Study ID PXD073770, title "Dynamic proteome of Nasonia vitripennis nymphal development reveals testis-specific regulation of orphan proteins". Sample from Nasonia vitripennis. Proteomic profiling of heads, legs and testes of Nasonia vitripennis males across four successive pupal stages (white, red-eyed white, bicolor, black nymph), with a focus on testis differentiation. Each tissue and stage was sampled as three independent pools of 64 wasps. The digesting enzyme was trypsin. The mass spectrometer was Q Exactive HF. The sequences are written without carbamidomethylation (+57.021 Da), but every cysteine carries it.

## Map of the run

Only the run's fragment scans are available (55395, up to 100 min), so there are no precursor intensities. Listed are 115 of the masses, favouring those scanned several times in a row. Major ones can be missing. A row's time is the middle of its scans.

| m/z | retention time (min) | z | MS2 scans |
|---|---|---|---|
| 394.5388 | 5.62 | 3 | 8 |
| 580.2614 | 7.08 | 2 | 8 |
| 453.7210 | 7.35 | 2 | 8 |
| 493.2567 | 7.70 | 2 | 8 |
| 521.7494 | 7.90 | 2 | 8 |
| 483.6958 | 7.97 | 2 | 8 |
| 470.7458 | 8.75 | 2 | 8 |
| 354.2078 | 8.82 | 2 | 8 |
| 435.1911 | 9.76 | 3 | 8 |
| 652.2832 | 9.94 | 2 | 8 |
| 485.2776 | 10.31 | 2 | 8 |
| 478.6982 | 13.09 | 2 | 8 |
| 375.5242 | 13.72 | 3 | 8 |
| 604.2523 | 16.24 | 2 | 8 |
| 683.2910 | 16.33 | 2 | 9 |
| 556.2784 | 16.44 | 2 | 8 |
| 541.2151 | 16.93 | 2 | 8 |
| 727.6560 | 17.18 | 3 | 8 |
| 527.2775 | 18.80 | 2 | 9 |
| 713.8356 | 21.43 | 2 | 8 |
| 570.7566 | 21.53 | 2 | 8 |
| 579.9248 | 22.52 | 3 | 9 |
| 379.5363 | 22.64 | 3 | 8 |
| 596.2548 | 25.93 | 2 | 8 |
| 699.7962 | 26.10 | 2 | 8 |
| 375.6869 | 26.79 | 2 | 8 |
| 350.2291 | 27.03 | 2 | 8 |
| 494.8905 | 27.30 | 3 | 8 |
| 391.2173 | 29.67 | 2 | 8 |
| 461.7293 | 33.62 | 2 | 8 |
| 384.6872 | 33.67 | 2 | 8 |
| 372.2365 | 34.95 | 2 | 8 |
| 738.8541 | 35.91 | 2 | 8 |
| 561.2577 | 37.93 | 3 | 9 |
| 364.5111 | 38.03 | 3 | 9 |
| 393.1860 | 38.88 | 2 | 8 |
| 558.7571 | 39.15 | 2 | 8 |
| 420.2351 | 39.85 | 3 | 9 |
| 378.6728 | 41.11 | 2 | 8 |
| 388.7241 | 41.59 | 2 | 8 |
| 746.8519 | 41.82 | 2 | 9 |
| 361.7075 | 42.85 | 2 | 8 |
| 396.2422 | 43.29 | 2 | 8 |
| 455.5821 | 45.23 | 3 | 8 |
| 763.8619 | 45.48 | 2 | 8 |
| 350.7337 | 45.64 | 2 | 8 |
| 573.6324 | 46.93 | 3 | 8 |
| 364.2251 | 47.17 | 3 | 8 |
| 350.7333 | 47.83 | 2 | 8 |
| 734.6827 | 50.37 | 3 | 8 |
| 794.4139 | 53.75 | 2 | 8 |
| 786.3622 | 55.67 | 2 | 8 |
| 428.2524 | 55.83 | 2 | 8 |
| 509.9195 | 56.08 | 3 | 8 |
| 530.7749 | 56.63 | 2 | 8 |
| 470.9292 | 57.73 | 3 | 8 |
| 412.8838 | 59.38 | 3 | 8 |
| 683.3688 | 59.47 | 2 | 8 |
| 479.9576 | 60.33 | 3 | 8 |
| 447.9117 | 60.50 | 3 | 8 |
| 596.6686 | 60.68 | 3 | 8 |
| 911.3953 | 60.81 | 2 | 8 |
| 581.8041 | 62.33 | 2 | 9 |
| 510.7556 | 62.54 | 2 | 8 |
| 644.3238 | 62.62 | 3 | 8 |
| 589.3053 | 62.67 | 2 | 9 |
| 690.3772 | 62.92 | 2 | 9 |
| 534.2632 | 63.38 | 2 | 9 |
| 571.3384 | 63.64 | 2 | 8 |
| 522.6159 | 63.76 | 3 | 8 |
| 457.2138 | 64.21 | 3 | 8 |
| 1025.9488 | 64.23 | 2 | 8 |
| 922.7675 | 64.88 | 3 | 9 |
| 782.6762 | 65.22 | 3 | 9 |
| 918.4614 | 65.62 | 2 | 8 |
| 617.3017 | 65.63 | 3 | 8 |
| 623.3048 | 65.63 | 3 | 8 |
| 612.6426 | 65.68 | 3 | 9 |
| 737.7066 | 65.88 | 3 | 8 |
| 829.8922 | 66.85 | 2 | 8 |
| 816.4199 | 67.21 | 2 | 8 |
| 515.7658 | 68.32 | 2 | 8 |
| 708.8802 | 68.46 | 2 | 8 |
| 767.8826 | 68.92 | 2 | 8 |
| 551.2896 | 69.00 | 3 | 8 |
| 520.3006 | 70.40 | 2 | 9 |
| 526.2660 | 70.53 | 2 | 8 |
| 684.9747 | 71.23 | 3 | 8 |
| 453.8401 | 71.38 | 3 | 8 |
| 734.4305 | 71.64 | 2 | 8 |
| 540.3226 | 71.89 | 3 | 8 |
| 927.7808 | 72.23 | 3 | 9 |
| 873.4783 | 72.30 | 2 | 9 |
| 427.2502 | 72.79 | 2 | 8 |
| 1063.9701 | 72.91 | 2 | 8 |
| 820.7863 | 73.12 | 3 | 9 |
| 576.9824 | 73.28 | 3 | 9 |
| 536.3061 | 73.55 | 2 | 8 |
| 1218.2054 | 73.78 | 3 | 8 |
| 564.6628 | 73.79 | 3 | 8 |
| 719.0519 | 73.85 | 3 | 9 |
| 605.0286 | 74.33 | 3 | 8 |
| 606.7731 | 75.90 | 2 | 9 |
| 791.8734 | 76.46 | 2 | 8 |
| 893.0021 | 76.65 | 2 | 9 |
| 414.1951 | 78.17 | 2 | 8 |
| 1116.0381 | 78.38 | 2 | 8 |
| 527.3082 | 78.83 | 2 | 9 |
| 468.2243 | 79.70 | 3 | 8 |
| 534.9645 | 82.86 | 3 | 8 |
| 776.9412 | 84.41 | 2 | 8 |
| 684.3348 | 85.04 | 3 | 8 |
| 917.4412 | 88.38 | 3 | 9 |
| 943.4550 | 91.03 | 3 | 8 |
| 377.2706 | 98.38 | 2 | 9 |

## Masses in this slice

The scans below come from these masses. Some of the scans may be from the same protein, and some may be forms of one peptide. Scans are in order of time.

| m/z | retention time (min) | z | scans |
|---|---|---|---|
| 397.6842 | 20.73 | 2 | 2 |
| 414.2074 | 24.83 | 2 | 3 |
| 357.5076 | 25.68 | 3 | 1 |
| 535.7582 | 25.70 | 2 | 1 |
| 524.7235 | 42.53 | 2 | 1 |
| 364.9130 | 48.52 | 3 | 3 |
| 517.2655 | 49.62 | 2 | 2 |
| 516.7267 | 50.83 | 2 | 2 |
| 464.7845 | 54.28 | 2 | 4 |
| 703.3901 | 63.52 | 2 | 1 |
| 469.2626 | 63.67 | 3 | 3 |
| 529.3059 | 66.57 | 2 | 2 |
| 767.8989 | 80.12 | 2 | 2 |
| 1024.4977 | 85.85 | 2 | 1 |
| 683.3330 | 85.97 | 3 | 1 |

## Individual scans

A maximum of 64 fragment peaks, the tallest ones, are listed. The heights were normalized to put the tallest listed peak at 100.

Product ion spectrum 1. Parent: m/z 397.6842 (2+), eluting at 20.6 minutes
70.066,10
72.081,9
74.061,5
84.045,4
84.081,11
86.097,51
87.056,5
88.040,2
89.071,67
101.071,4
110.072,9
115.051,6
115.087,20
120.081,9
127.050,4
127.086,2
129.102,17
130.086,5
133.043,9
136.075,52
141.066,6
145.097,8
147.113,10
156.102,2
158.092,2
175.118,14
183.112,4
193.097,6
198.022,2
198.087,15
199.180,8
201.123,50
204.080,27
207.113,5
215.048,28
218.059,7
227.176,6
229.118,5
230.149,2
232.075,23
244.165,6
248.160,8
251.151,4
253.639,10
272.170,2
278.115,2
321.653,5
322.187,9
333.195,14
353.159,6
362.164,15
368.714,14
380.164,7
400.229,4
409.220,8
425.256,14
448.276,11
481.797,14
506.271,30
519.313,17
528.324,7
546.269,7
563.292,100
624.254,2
Assigned peaks: 175.118 y1, 322.187 y2, 409.220 y3, 506.271 y4, 253.639 y4(2+), 563.292 y5, 362.164 y6(2+), 232.075 b2, 158.092 y1-NH3, 546.269 y5-NH3, 353.159 y6-H2O(2+), 204.080 a2, 70.066 immonium P, 120.081 immonium F, 133.043 immonium C(cam)
Match: ACGPSFR
P(correct): 99%
Protein: Uncharacterized protein (A0A7M7TCT7)

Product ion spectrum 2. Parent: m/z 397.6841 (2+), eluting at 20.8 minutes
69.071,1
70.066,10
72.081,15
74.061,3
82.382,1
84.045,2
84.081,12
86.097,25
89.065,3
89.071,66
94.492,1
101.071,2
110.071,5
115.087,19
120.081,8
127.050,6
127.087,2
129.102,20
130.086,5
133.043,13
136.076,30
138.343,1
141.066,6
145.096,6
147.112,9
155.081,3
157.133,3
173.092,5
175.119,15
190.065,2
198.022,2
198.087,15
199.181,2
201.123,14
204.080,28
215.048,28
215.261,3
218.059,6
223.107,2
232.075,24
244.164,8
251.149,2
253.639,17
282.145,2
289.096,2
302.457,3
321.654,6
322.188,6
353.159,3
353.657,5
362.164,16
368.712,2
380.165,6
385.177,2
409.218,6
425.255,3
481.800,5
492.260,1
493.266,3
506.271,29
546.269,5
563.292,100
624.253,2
Same precursor as scan 1 and at about the same time. Recurring here: scan 1's b2, y1, y2, y3, y4, y4(2+), y5 and y6(2+).
Assigned peaks: 175.119 y1, 322.188 y2, 409.218 y3, 506.271 y4, 253.639 y4(2+), 563.292 y5, 362.164 y6(2+), 232.075 b2, 289.096 b3, 546.269 y5-NH3, 353.159 y6-H2O(2+), 204.080 a2, 127.087 GP-CO internal, 155.081 GP internal, 190.065 CG-CO internal, 218.059 CG internal, 70.066 immonium P, 120.081 immonium F, 133.043 immonium C(cam)
Match: ACGPSFR
P(correct): 99%
Protein: Uncharacterized protein (A0A7M7TCT7)

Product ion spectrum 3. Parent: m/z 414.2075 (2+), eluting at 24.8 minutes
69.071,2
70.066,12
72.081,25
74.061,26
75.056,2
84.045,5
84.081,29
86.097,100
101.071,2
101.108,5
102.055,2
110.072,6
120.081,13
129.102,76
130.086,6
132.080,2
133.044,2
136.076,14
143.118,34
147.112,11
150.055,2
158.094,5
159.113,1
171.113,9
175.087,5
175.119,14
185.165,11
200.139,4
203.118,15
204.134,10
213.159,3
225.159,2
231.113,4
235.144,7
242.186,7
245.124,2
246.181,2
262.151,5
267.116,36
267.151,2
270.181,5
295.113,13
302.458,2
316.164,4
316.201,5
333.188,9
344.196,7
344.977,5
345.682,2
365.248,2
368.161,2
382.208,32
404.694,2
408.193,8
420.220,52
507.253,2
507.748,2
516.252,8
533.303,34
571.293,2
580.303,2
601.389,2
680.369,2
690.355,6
Assigned peaks: 175.119 y1, 262.151 y2, 333.188 y3, 420.220 y4, 533.303 y5, 267.151 y5(2+), 680.369 y6, 295.113 b2, 408.193 b3, 158.094 y1-NH3, 245.124 y2-NH3, 316.164 y3-NH3, 231.113 b2-CH4SO, 344.196 b3-CH4SO, 267.116 a2, 382.208 p-CH4SO(2+), 86.097 immonium L/I, 120.081 immonium F
Match: M(+15.99)FISASR
P(correct): 99%
Protein: Uncharacterized protein (A0A7M7TCT7)

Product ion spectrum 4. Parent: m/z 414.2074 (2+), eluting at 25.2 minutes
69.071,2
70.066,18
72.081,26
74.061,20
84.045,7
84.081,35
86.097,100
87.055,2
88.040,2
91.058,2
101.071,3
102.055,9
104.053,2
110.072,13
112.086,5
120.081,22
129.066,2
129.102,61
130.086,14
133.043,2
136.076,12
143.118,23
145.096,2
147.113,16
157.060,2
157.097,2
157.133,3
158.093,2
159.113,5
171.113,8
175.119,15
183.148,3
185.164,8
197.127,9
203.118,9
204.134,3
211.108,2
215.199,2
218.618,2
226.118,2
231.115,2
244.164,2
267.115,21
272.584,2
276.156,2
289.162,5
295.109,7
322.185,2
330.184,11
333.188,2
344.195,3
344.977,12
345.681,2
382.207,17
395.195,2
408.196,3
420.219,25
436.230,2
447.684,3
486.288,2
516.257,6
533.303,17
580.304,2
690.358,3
The same precursor as scan 3 and at about the same time. The peaks in common include that scan's b2, b3, y1, y3, y4 and y5.
Assigned peaks: 175.119 y1, 333.188 y3, 420.219 y4, 533.303 y5, 295.109 b2, 408.196 b3, 158.093 y1-NH3, 344.195 b3-CH4SO, 267.115 a2, 382.207 p-CH4SO(2+), 86.097 immonium L/I, 104.053 immonium M, 112.086 immonium R-NH3, 120.081 immonium F
Match: M(+15.99)FISASR
P(correct): 98%
Protein: Uncharacterized protein (A0A7M7TCT7)

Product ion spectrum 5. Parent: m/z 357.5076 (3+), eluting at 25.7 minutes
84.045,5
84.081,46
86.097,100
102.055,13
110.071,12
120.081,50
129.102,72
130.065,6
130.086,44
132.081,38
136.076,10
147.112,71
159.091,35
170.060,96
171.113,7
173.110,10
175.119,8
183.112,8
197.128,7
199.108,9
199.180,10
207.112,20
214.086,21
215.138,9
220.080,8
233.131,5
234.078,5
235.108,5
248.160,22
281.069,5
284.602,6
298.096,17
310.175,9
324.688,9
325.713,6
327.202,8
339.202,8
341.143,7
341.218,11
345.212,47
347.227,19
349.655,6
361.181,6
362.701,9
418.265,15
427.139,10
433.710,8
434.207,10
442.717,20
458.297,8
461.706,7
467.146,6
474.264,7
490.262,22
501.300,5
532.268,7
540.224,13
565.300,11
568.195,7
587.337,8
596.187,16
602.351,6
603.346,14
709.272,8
Assigned peaks: 147.112 y1, 248.160 y2, 345.212 y3, 173.110 y3(2+), 458.297 y4, 587.337 y5, 362.701 y6(2+), 442.717 y7(2+), 129.102 y1-H2O, 130.086 y1-NH3, 327.202 y3-H2O, 433.710 y7-H2O(2+), 434.207 y7-NH3(2+), 427.139 CHE internal, 540.224 CHEL internal, 84.045 immonium E-H2O, 84.081 immonium K-NH3, 86.097 immonium L/I, 102.055 immonium E, 110.071 immonium H, 159.091 immonium W
Match: WCHELPTK
P(correct): 99%
Protein: Uncharacterized protein (A0A7M7TCT7)

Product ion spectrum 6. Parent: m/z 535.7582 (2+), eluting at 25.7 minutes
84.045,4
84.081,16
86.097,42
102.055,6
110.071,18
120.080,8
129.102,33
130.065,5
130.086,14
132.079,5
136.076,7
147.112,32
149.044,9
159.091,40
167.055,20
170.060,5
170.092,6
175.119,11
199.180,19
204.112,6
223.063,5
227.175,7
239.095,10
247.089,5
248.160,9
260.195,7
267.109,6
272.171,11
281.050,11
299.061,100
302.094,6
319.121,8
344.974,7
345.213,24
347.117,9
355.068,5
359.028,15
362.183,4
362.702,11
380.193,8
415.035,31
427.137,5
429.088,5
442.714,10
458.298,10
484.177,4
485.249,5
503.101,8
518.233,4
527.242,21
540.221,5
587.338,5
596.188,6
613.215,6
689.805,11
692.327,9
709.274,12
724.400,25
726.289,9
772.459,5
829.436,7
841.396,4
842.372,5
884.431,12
Same neutral mass as scan 5, in a different charge state and at about the same time. The peaks in common include that scan's y1, y2, y3, y4, y5, y6(2+) and y7(2+).
Assigned peaks: 147.112 y1, 248.160 y2, 345.213 y3, 458.298 y4, 587.338 y5, 724.400 y6, 362.702 y6(2+), 884.431 y7, 442.714 y7(2+), 347.117 b2, 484.177 b3, 613.215 b4, 726.289 b5, 129.102 y1-H2O, 130.086 y1-NH3, 319.121 a2, 527.242 p-NH3(2+), 362.183 HEL-H2O internal, 380.193 HEL internal, 427.137 CHE internal, 540.221 CHEL internal, 84.045 immonium E-H2O, 84.081 immonium K-NH3, 86.097 immonium L/I, 102.055 immonium E, 110.071 immonium H, 159.091 immonium W
Match: WCHELPTK
P(correct): 99%
Protein: Uncharacterized protein (A0A7M7TCT7)

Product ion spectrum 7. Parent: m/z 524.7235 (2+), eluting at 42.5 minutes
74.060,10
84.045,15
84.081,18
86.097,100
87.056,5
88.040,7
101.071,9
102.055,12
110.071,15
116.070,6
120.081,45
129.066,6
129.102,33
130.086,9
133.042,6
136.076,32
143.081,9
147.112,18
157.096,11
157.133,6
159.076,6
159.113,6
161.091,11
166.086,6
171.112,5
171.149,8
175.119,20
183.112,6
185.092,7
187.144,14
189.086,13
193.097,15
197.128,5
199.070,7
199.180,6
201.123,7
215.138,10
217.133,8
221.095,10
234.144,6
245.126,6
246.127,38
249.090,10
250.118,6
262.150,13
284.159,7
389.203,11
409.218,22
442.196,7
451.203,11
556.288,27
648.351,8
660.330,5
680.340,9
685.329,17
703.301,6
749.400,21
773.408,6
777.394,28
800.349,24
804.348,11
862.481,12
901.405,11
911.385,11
Assigned peaks: 175.119 y1, 262.150 y2, 409.218 y3, 556.288 y4, 685.329 y5, 800.349 y6, 901.405 y7, 451.203 y7(2+), 249.090 b2, 245.126 y2-NH3, 442.196 y7-H2O(2+), 185.092 b2-CH4SO, 221.095 a2, 74.060 immonium T, 84.045 immonium E-H2O, 88.040 immonium D, 102.055 immonium E, 120.081 immonium F
Match: M(+15.99)TDEFFSR
P(correct): 99%
Protein: Uncharacterized protein (A0A7M7TCT7)

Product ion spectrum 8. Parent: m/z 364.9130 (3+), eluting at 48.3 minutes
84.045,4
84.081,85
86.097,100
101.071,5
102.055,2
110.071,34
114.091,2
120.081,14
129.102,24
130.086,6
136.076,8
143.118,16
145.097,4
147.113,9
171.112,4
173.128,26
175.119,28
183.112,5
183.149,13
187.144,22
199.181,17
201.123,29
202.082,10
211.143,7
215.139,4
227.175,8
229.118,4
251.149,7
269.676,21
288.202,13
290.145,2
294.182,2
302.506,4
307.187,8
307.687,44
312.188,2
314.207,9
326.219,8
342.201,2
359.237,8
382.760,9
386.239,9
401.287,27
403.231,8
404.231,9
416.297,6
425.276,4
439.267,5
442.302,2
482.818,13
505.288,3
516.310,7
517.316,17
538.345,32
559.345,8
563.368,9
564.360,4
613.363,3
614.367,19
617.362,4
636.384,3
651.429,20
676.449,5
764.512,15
Assigned peaks: 175.119 y1, 288.202 y2, 401.287 y3, 538.345 y4, 269.676 y4(2+), 651.429 y5, 326.219 y5(2+), 764.512 y6, 382.760 y6(2+), 482.818 y8(2+), 442.302 b4, 312.188 b3-NH3, 425.276 b4-NH3, 359.237 p-NH3(3+), 314.207 SLL internal, 84.081 immonium K-NH3, 86.097 immonium L/I, 110.071 immonium H
Match: KSLLLHLLR
P(correct): 99%
Protein: Uncharacterized protein (A0A7M7TCT7)

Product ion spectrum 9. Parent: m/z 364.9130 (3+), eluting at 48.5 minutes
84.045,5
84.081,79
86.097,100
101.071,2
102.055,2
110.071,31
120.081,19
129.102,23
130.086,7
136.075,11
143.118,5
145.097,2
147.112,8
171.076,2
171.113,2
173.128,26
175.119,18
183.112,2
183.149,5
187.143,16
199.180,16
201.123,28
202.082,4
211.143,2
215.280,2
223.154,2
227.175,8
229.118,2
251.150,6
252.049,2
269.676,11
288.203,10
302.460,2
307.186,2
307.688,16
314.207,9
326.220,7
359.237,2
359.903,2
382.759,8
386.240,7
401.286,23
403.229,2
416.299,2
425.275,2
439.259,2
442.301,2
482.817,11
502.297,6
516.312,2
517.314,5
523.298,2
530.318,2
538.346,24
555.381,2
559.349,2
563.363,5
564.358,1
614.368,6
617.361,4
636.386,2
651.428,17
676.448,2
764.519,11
The same precursor as scan 8 and at about the same time. The peaks in common include that scan's y3, y4, y4(2+), y5, y5(2+), y6, y6(2+) and y8(2+).
Assigned peaks: 175.119 y1, 288.203 y2, 401.286 y3, 538.346 y4, 269.676 y4(2+), 651.428 y5, 326.220 y5(2+), 764.519 y6, 382.759 y6(2+), 482.817 y8(2+), 442.301 b4, 555.381 b5, 425.275 b4-NH3, 359.237 p-NH3(3+), 173.128 SL-CO internal, 183.112 SL-H2O internal, 199.180 LL-CO internal, 201.123 SL internal, 223.154 LH-CO internal, 227.175 LL internal, 251.150 LH internal, 314.207 SLL internal, 84.081 immonium K-NH3, 86.097 immonium L/I, 110.071 immonium H
Match: KSLLLHLLR
P(correct): 99%
Protein: Uncharacterized protein (A0A7M7TCT7)

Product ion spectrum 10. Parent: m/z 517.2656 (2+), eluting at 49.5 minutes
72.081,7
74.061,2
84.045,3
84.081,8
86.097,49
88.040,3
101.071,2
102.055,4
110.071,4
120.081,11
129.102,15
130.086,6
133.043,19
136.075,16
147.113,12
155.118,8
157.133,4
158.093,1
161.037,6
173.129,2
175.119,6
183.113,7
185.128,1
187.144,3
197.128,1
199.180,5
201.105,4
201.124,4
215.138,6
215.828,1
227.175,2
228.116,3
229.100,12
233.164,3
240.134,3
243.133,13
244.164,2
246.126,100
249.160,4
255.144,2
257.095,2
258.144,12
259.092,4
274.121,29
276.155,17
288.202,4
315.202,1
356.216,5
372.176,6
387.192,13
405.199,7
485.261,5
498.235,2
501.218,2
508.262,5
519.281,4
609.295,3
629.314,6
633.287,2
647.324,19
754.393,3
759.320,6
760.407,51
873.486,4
Assigned peaks: 147.113 y1, 276.155 y2, 405.199 y3, 647.324 y5, 760.407 y6, 873.486 y7, 274.121 b2, 129.102 y1-H2O, 130.086 y1-NH3, 258.144 y2-H2O, 629.314 y5-H2O, 498.235 b4-H2O, 133.043 a1, 246.126 a2, 508.262 p-H2O(2+), 199.180 LL-CO internal, 215.138 LE-CO internal, 227.175 LL internal, 243.133 LE internal, 259.092 EE internal, 356.216 LLE internal, 372.176 EIE internal, 485.261 LEIE internal, 501.218 EIEE internal, 84.045 immonium E-H2O, 84.081 immonium K-NH3, 86.097 immonium L/I, 102.055 immonium E
Match: CLLEIEEK
P(correct): 99%
Protein: Uncharacterized protein (A0A7M7TCT7)

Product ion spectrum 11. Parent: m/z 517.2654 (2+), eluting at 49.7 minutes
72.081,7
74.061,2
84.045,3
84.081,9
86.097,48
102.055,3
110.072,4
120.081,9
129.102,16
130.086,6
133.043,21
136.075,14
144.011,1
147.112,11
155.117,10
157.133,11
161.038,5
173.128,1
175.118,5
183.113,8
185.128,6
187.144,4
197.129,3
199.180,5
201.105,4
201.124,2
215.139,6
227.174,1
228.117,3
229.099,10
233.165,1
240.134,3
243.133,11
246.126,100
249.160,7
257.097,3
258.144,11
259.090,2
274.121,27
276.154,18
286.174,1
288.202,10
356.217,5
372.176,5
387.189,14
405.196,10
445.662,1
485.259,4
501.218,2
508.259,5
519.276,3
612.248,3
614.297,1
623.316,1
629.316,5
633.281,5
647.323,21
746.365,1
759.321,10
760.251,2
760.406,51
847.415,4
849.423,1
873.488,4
Same precursor as scan 10 and at about the same time. Recurring here: that scan's b2, y1, y2, y3, y5, y6 and y7.
Assigned peaks: 147.112 y1, 276.154 y2, 405.196 y3, 647.323 y5, 760.406 y6, 873.488 y7, 274.121 b2, 129.102 y1-H2O, 130.086 y1-NH3, 258.144 y2-H2O, 387.189 y3-H2O, 629.316 y5-H2O, 133.043 a1, 246.126 a2, 508.259 p-H2O(2+), 199.180 LL-CO internal, 215.139 LE-CO internal, 227.174 LL internal, 243.133 LE internal, 259.090 EE internal, 356.217 LLE internal, 372.176 EIE internal, 485.259 LEIE internal, 501.218 EIEE internal, 84.045 immonium E-H2O, 84.081 immonium K-NH3, 86.097 immonium L/I, 102.055 immonium E
Match: CLLEIEEK
P(correct): 99%
Protein: Uncharacterized protein (A0A7M7TCT7)

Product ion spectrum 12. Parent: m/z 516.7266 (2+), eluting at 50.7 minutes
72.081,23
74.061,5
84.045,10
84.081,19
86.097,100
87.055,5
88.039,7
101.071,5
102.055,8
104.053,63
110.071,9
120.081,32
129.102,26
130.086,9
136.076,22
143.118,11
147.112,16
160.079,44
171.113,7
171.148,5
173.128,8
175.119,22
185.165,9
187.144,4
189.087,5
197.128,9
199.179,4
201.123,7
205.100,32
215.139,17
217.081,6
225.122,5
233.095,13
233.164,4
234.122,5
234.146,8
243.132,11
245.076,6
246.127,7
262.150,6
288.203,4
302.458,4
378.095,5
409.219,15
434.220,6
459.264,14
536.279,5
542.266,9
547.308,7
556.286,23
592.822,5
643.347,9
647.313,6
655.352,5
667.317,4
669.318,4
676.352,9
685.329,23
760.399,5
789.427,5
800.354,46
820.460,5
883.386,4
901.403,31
Compared with scan 7, the neutral mass is about 15.99 Da lighter. The peaks in common include scan 7's y1, y2, y3, y4, y5, y6 and y7. Moved by the same mass: that scan's b2 to 233.095.
Assigned peaks: 175.119 y1, 262.150 y2, 409.219 y3, 556.286 y4, 685.329 y5, 800.354 y6, 901.403 y7, 233.095 b2, 667.317 y5-H2O, 883.386 y7-H2O, 205.100 a2, 74.061 immonium T, 84.045 immonium E-H2O, 88.039 immonium D, 102.055 immonium E, 104.053 immonium M, 120.081 immonium F
Match: MTDEFFSR
P(correct): 99%
Protein: Uncharacterized protein (A0A7M7TCT7)

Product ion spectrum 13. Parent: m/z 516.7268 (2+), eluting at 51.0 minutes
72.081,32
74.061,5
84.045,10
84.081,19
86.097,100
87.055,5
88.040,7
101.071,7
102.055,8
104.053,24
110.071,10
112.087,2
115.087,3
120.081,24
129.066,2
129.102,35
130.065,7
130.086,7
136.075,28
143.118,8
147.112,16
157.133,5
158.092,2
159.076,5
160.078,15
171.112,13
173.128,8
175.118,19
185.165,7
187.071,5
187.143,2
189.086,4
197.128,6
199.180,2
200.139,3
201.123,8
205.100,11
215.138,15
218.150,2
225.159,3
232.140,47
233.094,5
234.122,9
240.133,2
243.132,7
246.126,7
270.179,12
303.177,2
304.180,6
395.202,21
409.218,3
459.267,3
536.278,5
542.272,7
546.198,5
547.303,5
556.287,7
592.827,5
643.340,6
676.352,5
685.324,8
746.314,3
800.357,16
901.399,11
The same precursor as scan 12 and at about the same time. Shared peaks include scan 12's b2, y1, y3, y4, y5, y6 and y7.
Assigned peaks: 175.118 y1, 409.218 y3, 556.287 y4, 685.324 y5, 800.357 y6, 901.399 y7, 233.094 b2, 158.092 y1-NH3, 205.100 a2, 74.061 immonium T, 84.045 immonium E-H2O, 88.040 immonium D, 102.055 immonium E, 104.053 immonium M, 112.087 immonium R-NH3, 120.081 immonium F
Match: MTDEFFSR
P(correct): 99%
Protein: Uncharacterized protein (A0A7M7TCT7)

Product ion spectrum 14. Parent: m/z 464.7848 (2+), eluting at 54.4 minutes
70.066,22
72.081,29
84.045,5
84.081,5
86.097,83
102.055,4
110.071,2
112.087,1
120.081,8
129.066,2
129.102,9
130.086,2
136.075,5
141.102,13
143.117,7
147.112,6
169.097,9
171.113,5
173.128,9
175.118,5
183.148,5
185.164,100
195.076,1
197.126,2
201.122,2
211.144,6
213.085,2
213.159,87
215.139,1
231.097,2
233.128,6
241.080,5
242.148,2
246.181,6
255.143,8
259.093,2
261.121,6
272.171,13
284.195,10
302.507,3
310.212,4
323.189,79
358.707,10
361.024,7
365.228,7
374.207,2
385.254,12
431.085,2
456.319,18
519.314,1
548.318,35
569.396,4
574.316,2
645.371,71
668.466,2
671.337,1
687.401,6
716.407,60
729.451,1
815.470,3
Assigned peaks: 175.118 y1, 272.171 y2, 385.254 y3, 548.318 y4, 645.371 y5, 323.189 y5(2+), 716.407 y6, 358.707 y6(2+), 815.470 y7, 213.159 b2, 284.195 b3, 255.143 y2-NH3, 185.164 a2, 141.102 AP-CO internal, 143.117 VA-CO internal, 169.097 AP internal, 171.113 VA internal, 183.148 LP-CO internal, 211.144 LP internal, 233.128 PY-CO internal, 261.121 PY internal, 374.207 PYL internal, 70.066 immonium P, 72.081 immonium V, 86.097 immonium L/I, 112.087 immonium R-NH3, 136.075 immonium Y
Match: LVAPYLPR
P(correct): 99%
Protein: Uncharacterized protein (A0A7M7TCT7)

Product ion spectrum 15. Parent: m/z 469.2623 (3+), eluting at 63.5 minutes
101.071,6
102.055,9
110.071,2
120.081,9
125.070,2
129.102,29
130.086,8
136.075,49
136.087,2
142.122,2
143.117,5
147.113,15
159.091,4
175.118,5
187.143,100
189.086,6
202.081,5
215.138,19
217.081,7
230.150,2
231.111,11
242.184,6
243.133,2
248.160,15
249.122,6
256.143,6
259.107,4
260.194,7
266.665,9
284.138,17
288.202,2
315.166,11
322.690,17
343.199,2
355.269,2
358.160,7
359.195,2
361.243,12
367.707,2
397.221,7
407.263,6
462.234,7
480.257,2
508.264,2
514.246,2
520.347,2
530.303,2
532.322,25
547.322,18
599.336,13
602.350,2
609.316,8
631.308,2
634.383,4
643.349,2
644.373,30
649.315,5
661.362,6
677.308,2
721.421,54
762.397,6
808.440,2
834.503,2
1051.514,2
Assigned peaks: 147.113 y1, 248.160 y2, 361.243 y3, 547.322 y4, 644.373 y5, 322.690 y5(2+), 1051.514 y8, 242.184 b2, 355.269 b3, 599.336 b5, 762.397 b6, 129.102 y1-H2O, 130.086 y1-NH3, 230.150 y2-H2O, 358.160 IED internal, 397.221 PWL internal, 102.055 immonium E, 136.075 immonium Y, 159.091 immonium W
Match: IKIEDYPWLTK
P(correct): 99%
Protein: Uncharacterized protein (A0A7M7TCT7)
Probably co-isolated: TLSNLFLK [z=2] - 215.138 b2, 260.194 y2, 407.263 y3, 520.347 y4, 721.421 y6, 834.503 y7

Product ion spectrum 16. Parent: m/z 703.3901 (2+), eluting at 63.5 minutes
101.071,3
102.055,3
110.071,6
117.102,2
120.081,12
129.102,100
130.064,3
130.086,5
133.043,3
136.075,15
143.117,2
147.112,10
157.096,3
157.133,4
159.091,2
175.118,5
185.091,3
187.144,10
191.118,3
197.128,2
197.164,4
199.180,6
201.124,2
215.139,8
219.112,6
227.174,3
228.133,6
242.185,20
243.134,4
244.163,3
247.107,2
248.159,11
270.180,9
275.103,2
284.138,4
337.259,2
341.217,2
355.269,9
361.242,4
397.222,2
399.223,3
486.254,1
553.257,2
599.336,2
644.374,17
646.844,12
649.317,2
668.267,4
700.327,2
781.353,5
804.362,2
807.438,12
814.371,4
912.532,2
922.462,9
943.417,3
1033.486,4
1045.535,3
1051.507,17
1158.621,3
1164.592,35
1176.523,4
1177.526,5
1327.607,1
Same neutral mass as scan 15, at another charge and at about the same time. Shared peaks include scan 15's b2, b3, b5, y1, y2, y3, y5 and y8.
Assigned peaks: 147.112 y1, 248.159 y2, 361.242 y3, 644.374 y5, 807.438 y6, 922.462 y7, 1051.507 y8, 1164.592 y9, 646.844 y10(2+), 242.185 b2, 355.269 b3, 599.336 b5, 1045.535 b8, 1158.621 b9, 129.102 y1-H2O, 130.086 y1-NH3, 1033.486 y8-H2O, 337.259 b3-H2O, 187.144 LT-CO internal, 197.128 LT-H2O internal, 215.139 LT internal, 243.134 IE internal, 284.138 PW internal, 397.222 PWL internal, 486.254 KIED internal, 102.055 immonium E, 136.075 immonium Y, 159.091 immonium W
Match: IKIEDYPWLTK
P(correct): 99%
Protein: Uncharacterized protein (A0A7M7TCT7)

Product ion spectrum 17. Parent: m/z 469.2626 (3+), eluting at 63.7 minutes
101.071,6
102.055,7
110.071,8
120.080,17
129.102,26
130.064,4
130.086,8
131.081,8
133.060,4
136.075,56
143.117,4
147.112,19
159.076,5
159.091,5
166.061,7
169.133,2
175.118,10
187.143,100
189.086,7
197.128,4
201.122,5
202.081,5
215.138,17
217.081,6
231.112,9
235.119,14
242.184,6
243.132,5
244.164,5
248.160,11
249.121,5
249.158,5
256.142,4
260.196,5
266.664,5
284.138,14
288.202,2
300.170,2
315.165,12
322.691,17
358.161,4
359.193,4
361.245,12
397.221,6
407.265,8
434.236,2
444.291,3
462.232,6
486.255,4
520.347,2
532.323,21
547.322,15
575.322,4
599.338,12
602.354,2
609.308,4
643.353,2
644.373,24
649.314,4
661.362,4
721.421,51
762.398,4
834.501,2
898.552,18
The same neutral mass as scan 16, in a different charge state and at about the same time. Shared peaks include that scan's b2, b5, y1, y2, y3 and y5.
Assigned peaks: 147.112 y1, 248.160 y2, 361.245 y3, 547.322 y4, 644.373 y5, 322.691 y5(2+), 242.184 b2, 599.338 b5, 300.170 b5(2+), 762.398 b6, 129.102 y1-H2O, 130.086 y1-NH3, 169.133 b3-H2O(2+), 358.161 IED internal, 397.221 PWL internal, 486.255 KIED internal, 102.055 immonium E, 136.075 immonium Y, 159.091 immonium W
Match: IKIEDYPWLTK
P(correct): 99%
Protein: Uncharacterized protein (A0A7M7TCT7)
Probably co-isolated: TLSNLFLK [z=2] - 215.138 b2, 260.196 y2, 407.265 y3, 520.347 y4, 721.421 y6, 834.501 y7

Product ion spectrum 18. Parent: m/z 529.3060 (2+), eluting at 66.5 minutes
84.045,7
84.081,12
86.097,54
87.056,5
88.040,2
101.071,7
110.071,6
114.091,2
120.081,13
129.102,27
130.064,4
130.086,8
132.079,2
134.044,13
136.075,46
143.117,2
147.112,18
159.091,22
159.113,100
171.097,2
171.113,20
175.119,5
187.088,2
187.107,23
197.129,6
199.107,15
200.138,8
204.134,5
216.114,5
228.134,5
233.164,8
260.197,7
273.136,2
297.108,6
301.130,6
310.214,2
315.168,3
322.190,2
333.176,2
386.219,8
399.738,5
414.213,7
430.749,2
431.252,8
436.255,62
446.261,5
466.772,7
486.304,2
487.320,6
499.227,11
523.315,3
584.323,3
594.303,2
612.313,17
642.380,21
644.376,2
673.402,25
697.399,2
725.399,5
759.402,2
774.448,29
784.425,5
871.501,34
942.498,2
Assigned peaks: 147.112 y1, 260.197 y2, 487.320 y4, 673.402 y5, 774.448 y6, 871.501 y7, 436.255 y7(2+), 187.107 b2, 129.102 y1-H2O, 130.086 y1-NH3, 159.113 a2, 197.129 VP internal, 199.107 PT internal, 273.136 WN-CO internal, 301.130 WN internal, 499.227 PTWN internal, 612.313 PTWNI internal, 725.399 PTWNIL internal, 84.081 immonium K-NH3, 86.097 immonium L/I, 87.056 immonium N, 159.091 immonium W
Match: SVPTWNILK
P(correct): 99%
Protein: Uncharacterized protein (A0A7M7TCT7)
Probably co-isolated: LGGWPVLEGK [z=2] - 171.113 b2, 204.134 y2, 228.134 b3, 333.176 y3, 414.213 b4, 446.261 y4, 642.380 y6, 942.498 y9

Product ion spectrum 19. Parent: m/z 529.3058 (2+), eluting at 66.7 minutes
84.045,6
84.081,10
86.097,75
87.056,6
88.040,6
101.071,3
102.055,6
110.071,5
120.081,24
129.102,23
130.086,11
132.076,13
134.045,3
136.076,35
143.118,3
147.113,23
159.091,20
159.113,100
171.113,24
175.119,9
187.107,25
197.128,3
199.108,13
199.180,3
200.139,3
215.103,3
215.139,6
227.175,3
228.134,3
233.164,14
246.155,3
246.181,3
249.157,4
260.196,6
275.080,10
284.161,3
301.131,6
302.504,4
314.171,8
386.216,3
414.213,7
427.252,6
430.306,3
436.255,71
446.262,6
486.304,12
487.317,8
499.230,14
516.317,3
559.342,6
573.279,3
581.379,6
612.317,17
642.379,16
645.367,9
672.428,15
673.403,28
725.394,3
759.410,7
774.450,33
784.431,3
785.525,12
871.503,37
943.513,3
Same precursor as scan 18 and at about the same time. Shared peaks include that scan's b2, y1, y2, y5, y6, y7 and y7(2+).
Assigned peaks: 147.113 y1, 260.196 y2, 673.403 y5, 774.450 y6, 871.503 y7, 436.255 y7(2+), 187.107 b2, 284.161 b3, 129.102 y1-H2O, 130.086 y1-NH3, 427.252 y7-H2O(2+), 159.113 a2, 197.128 VP internal, 199.108 PT internal, 199.180 IL-CO internal, 227.175 IL internal, 301.131 WN internal, 499.230 PTWN internal, 612.317 PTWNI internal, 725.394 PTWNIL internal, 84.081 immonium K-NH3, 86.097 immonium L/I, 87.056 immonium N, 159.091 immonium W
Match: SVPTWNILK
P(correct): 99%
Protein: Uncharacterized protein (A0A7M7TCT7)
Probably co-isolated: LGGWPVLEGK [z=2] - 171.113 b2, 228.134 b3, 414.213 b4, 446.262 y4, 642.379 y6

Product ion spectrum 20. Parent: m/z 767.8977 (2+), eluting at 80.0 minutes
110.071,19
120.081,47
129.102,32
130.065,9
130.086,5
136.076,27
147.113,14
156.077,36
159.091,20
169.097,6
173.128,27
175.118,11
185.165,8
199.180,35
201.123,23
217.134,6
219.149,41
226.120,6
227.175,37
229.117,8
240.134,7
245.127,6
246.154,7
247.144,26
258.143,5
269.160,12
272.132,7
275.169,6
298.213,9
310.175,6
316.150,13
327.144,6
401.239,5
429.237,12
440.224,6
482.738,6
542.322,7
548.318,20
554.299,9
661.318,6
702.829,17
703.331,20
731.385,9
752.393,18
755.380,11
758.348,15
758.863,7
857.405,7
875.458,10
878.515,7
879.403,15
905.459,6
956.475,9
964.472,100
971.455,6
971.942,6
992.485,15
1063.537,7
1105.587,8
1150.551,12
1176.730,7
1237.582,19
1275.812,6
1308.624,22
Assigned peaks: 175.118 y1, 246.154 y2, 752.393 y6, 964.472 y8, 482.738 y8(2+), 1150.551 y9, 1237.582 y10, 1308.624 y11, 227.175 b2, 298.213 b3, 199.180 a2, 136.076 immonium Y, 159.091 immonium W
Match: ILASWPDYLTEAR
P(correct): 99%
Protein: Uncharacterized protein (A0A7M7TCT7)

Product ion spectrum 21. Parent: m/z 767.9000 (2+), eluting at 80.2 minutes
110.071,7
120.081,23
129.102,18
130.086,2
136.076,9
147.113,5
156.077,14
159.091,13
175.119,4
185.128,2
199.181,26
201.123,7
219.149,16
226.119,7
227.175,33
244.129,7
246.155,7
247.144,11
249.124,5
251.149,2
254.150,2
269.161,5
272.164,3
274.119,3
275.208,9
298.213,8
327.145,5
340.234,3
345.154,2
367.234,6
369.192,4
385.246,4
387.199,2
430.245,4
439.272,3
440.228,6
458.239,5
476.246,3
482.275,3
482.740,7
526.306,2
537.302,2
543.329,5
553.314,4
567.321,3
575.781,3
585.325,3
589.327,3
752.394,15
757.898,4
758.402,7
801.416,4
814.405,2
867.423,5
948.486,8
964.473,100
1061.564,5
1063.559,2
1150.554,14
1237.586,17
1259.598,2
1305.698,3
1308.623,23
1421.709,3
Same precursor as scan 20 and at about the same time. Recurring here: scan 20's y1, y2, y6, y8, y8(2+), y9, y10 and y11.
Assigned peaks: 175.119 y1, 246.155 y2, 476.246 y4, 589.327 y5, 752.394 y6, 867.423 y7, 964.473 y8, 482.740 y8(2+), 1150.554 y9, 575.781 y9(2+), 1237.586 y10, 1308.623 y11, 1421.709 y12, 227.175 b2, 298.213 b3, 385.246 b4, 458.239 y4-H2O, 367.234 b4-H2O, 553.314 b5-H2O, 199.181 a2, 185.128 LA internal, 274.119 SW internal, 327.145 ASW-H2O internal, 345.154 ASW internal, 136.076 immonium Y, 159.091 immonium W
Match: ILASWPDYLTEAR
P(correct): 99%
Protein: Uncharacterized protein (A0A7M7TCT7)

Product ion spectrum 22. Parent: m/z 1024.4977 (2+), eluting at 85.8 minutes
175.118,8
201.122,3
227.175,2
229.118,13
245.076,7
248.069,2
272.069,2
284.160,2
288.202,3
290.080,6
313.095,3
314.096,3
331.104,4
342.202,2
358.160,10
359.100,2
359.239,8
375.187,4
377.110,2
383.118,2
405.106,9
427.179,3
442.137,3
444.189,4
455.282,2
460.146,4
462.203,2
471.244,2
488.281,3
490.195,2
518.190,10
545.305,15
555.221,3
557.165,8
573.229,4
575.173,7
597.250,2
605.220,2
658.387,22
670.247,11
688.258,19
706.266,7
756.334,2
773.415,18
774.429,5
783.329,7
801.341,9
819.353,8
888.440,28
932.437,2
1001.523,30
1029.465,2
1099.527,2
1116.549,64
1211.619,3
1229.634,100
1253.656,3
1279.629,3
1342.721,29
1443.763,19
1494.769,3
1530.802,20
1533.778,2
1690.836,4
Assigned peaks: 175.118 y1, 288.202 y2, 359.239 y3, 488.281 y4, 545.305 y5, 658.387 y6, 773.415 y7, 888.440 y8, 1001.523 y9, 1116.549 y10, 1229.634 y11, 1342.721 y12, 1443.763 y13, 1530.802 y14, 1690.836 y15, 229.118 b2, 358.160 b3, 518.190 b4, 605.220 b5, 706.266 b6, 819.353 b7, 932.437 b8, 1099.527 y10-NH3, 1211.619 y11-H2O, 688.258 b6-H2O, 801.341 b7-H2O, 201.122 a2, 490.195 a4, 227.175 IL internal, 245.076 DE internal, 248.069 CS internal, 272.069 EC-H2O internal, 290.080 EC internal, 342.202 ILD internal, 359.100 ECS-H2O internal, 377.110 ECS internal, 405.106 DEC internal, 455.282 ILDI internal, 462.203 CSTI internal
Match: IDECSTILDIDDLGEALR
P(correct): 99%
Protein: Uncharacterized protein (A0A7M7TCT7)

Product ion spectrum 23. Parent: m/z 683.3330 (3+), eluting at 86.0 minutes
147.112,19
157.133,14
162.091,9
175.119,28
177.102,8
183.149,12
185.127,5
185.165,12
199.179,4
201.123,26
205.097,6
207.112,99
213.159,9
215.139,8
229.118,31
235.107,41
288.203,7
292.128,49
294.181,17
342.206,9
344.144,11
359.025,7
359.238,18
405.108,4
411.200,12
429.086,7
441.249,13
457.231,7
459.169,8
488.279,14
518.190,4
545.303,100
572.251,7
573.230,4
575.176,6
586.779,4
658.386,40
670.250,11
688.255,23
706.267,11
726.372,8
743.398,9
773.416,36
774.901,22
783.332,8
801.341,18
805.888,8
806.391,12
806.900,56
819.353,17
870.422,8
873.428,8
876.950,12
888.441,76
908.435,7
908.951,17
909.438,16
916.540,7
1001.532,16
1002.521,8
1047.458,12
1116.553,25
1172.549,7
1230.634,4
Same neutral mass as scan 22, at another charge and at about the same time. The peaks in common include that scan's y3, y4, y5, y6, y7, y8, y9 and y10.
Assigned peaks: 175.119 y1, 288.203 y2, 359.238 y3, 488.279 y4, 545.303 y5, 658.386 y6, 773.416 y7, 888.441 y8, 1001.532 y9, 1116.553 y10, 229.118 b2, 518.190 b4, 706.267 b6, 819.353 b7, 1047.458 b9, 870.422 y8-H2O, 688.255 b6-H2O, 801.341 b7-H2O, 201.123 a2, 157.133 AL-CO internal, 185.127 AL internal, 215.139 TI internal, 344.144 DID internal, 405.108 DEC internal, 457.231 LDID internal, 459.169 DIDD internal
Match: IDECSTILDIDDLGEALR
P(correct): 99%
Protein: Uncharacterized protein (A0A7M7TCT7)

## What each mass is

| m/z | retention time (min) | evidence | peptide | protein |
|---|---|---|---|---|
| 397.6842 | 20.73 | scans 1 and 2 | ACGPSFR | Uncharacterized protein (A0A7M7TCT7) |
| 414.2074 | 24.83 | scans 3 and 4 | M(+15.99)FISASR | Uncharacterized protein (A0A7M7TCT7) |
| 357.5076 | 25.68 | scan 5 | WCHELPTK | Uncharacterized protein (A0A7M7TCT7) |
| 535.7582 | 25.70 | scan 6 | WCHELPTK | Uncharacterized protein (A0A7M7TCT7) |
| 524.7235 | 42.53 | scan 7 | M(+15.99)TDEFFSR | Uncharacterized protein (A0A7M7TCT7) |
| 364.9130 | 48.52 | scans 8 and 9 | KSLLLHLLR | Uncharacterized protein (A0A7M7TCT7) |
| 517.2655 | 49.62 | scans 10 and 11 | CLLEIEEK | Uncharacterized protein (A0A7M7TCT7) |
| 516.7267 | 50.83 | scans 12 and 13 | MTDEFFSR | Uncharacterized protein (A0A7M7TCT7) |
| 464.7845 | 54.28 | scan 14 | LVAPYLPR | Uncharacterized protein (A0A7M7TCT7) |
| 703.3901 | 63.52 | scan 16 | IKIEDYPWLTK | Uncharacterized protein (A0A7M7TCT7) |
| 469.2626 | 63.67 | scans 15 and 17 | IKIEDYPWLTK | Uncharacterized protein (A0A7M7TCT7) |
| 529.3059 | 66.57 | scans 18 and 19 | SVPTWNILK | Uncharacterized protein (A0A7M7TCT7) |
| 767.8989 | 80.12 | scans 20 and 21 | ILASWPDYLTEAR | Uncharacterized protein (A0A7M7TCT7) |
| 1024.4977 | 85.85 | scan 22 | IDECSTILDIDDLGEALR | Uncharacterized protein (A0A7M7TCT7) |
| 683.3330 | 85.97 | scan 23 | IDECSTILDIDDLGEALR | Uncharacterized protein (A0A7M7TCT7) |

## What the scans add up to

- Scans 1, 2, 3, 4, 5, 6, 7, 8, 9, 10, 11, 12, 13, 14, 15, 16, 17, 18, 19, 20, 21, 22 and 23: 11 peptides of Uncharacterized protein (A0A7M7TCT7). These scans cover residues 565-573, 634-668, 679-696, 705-717, 733-747, 752-759 and 777-784 of its 1246 residues.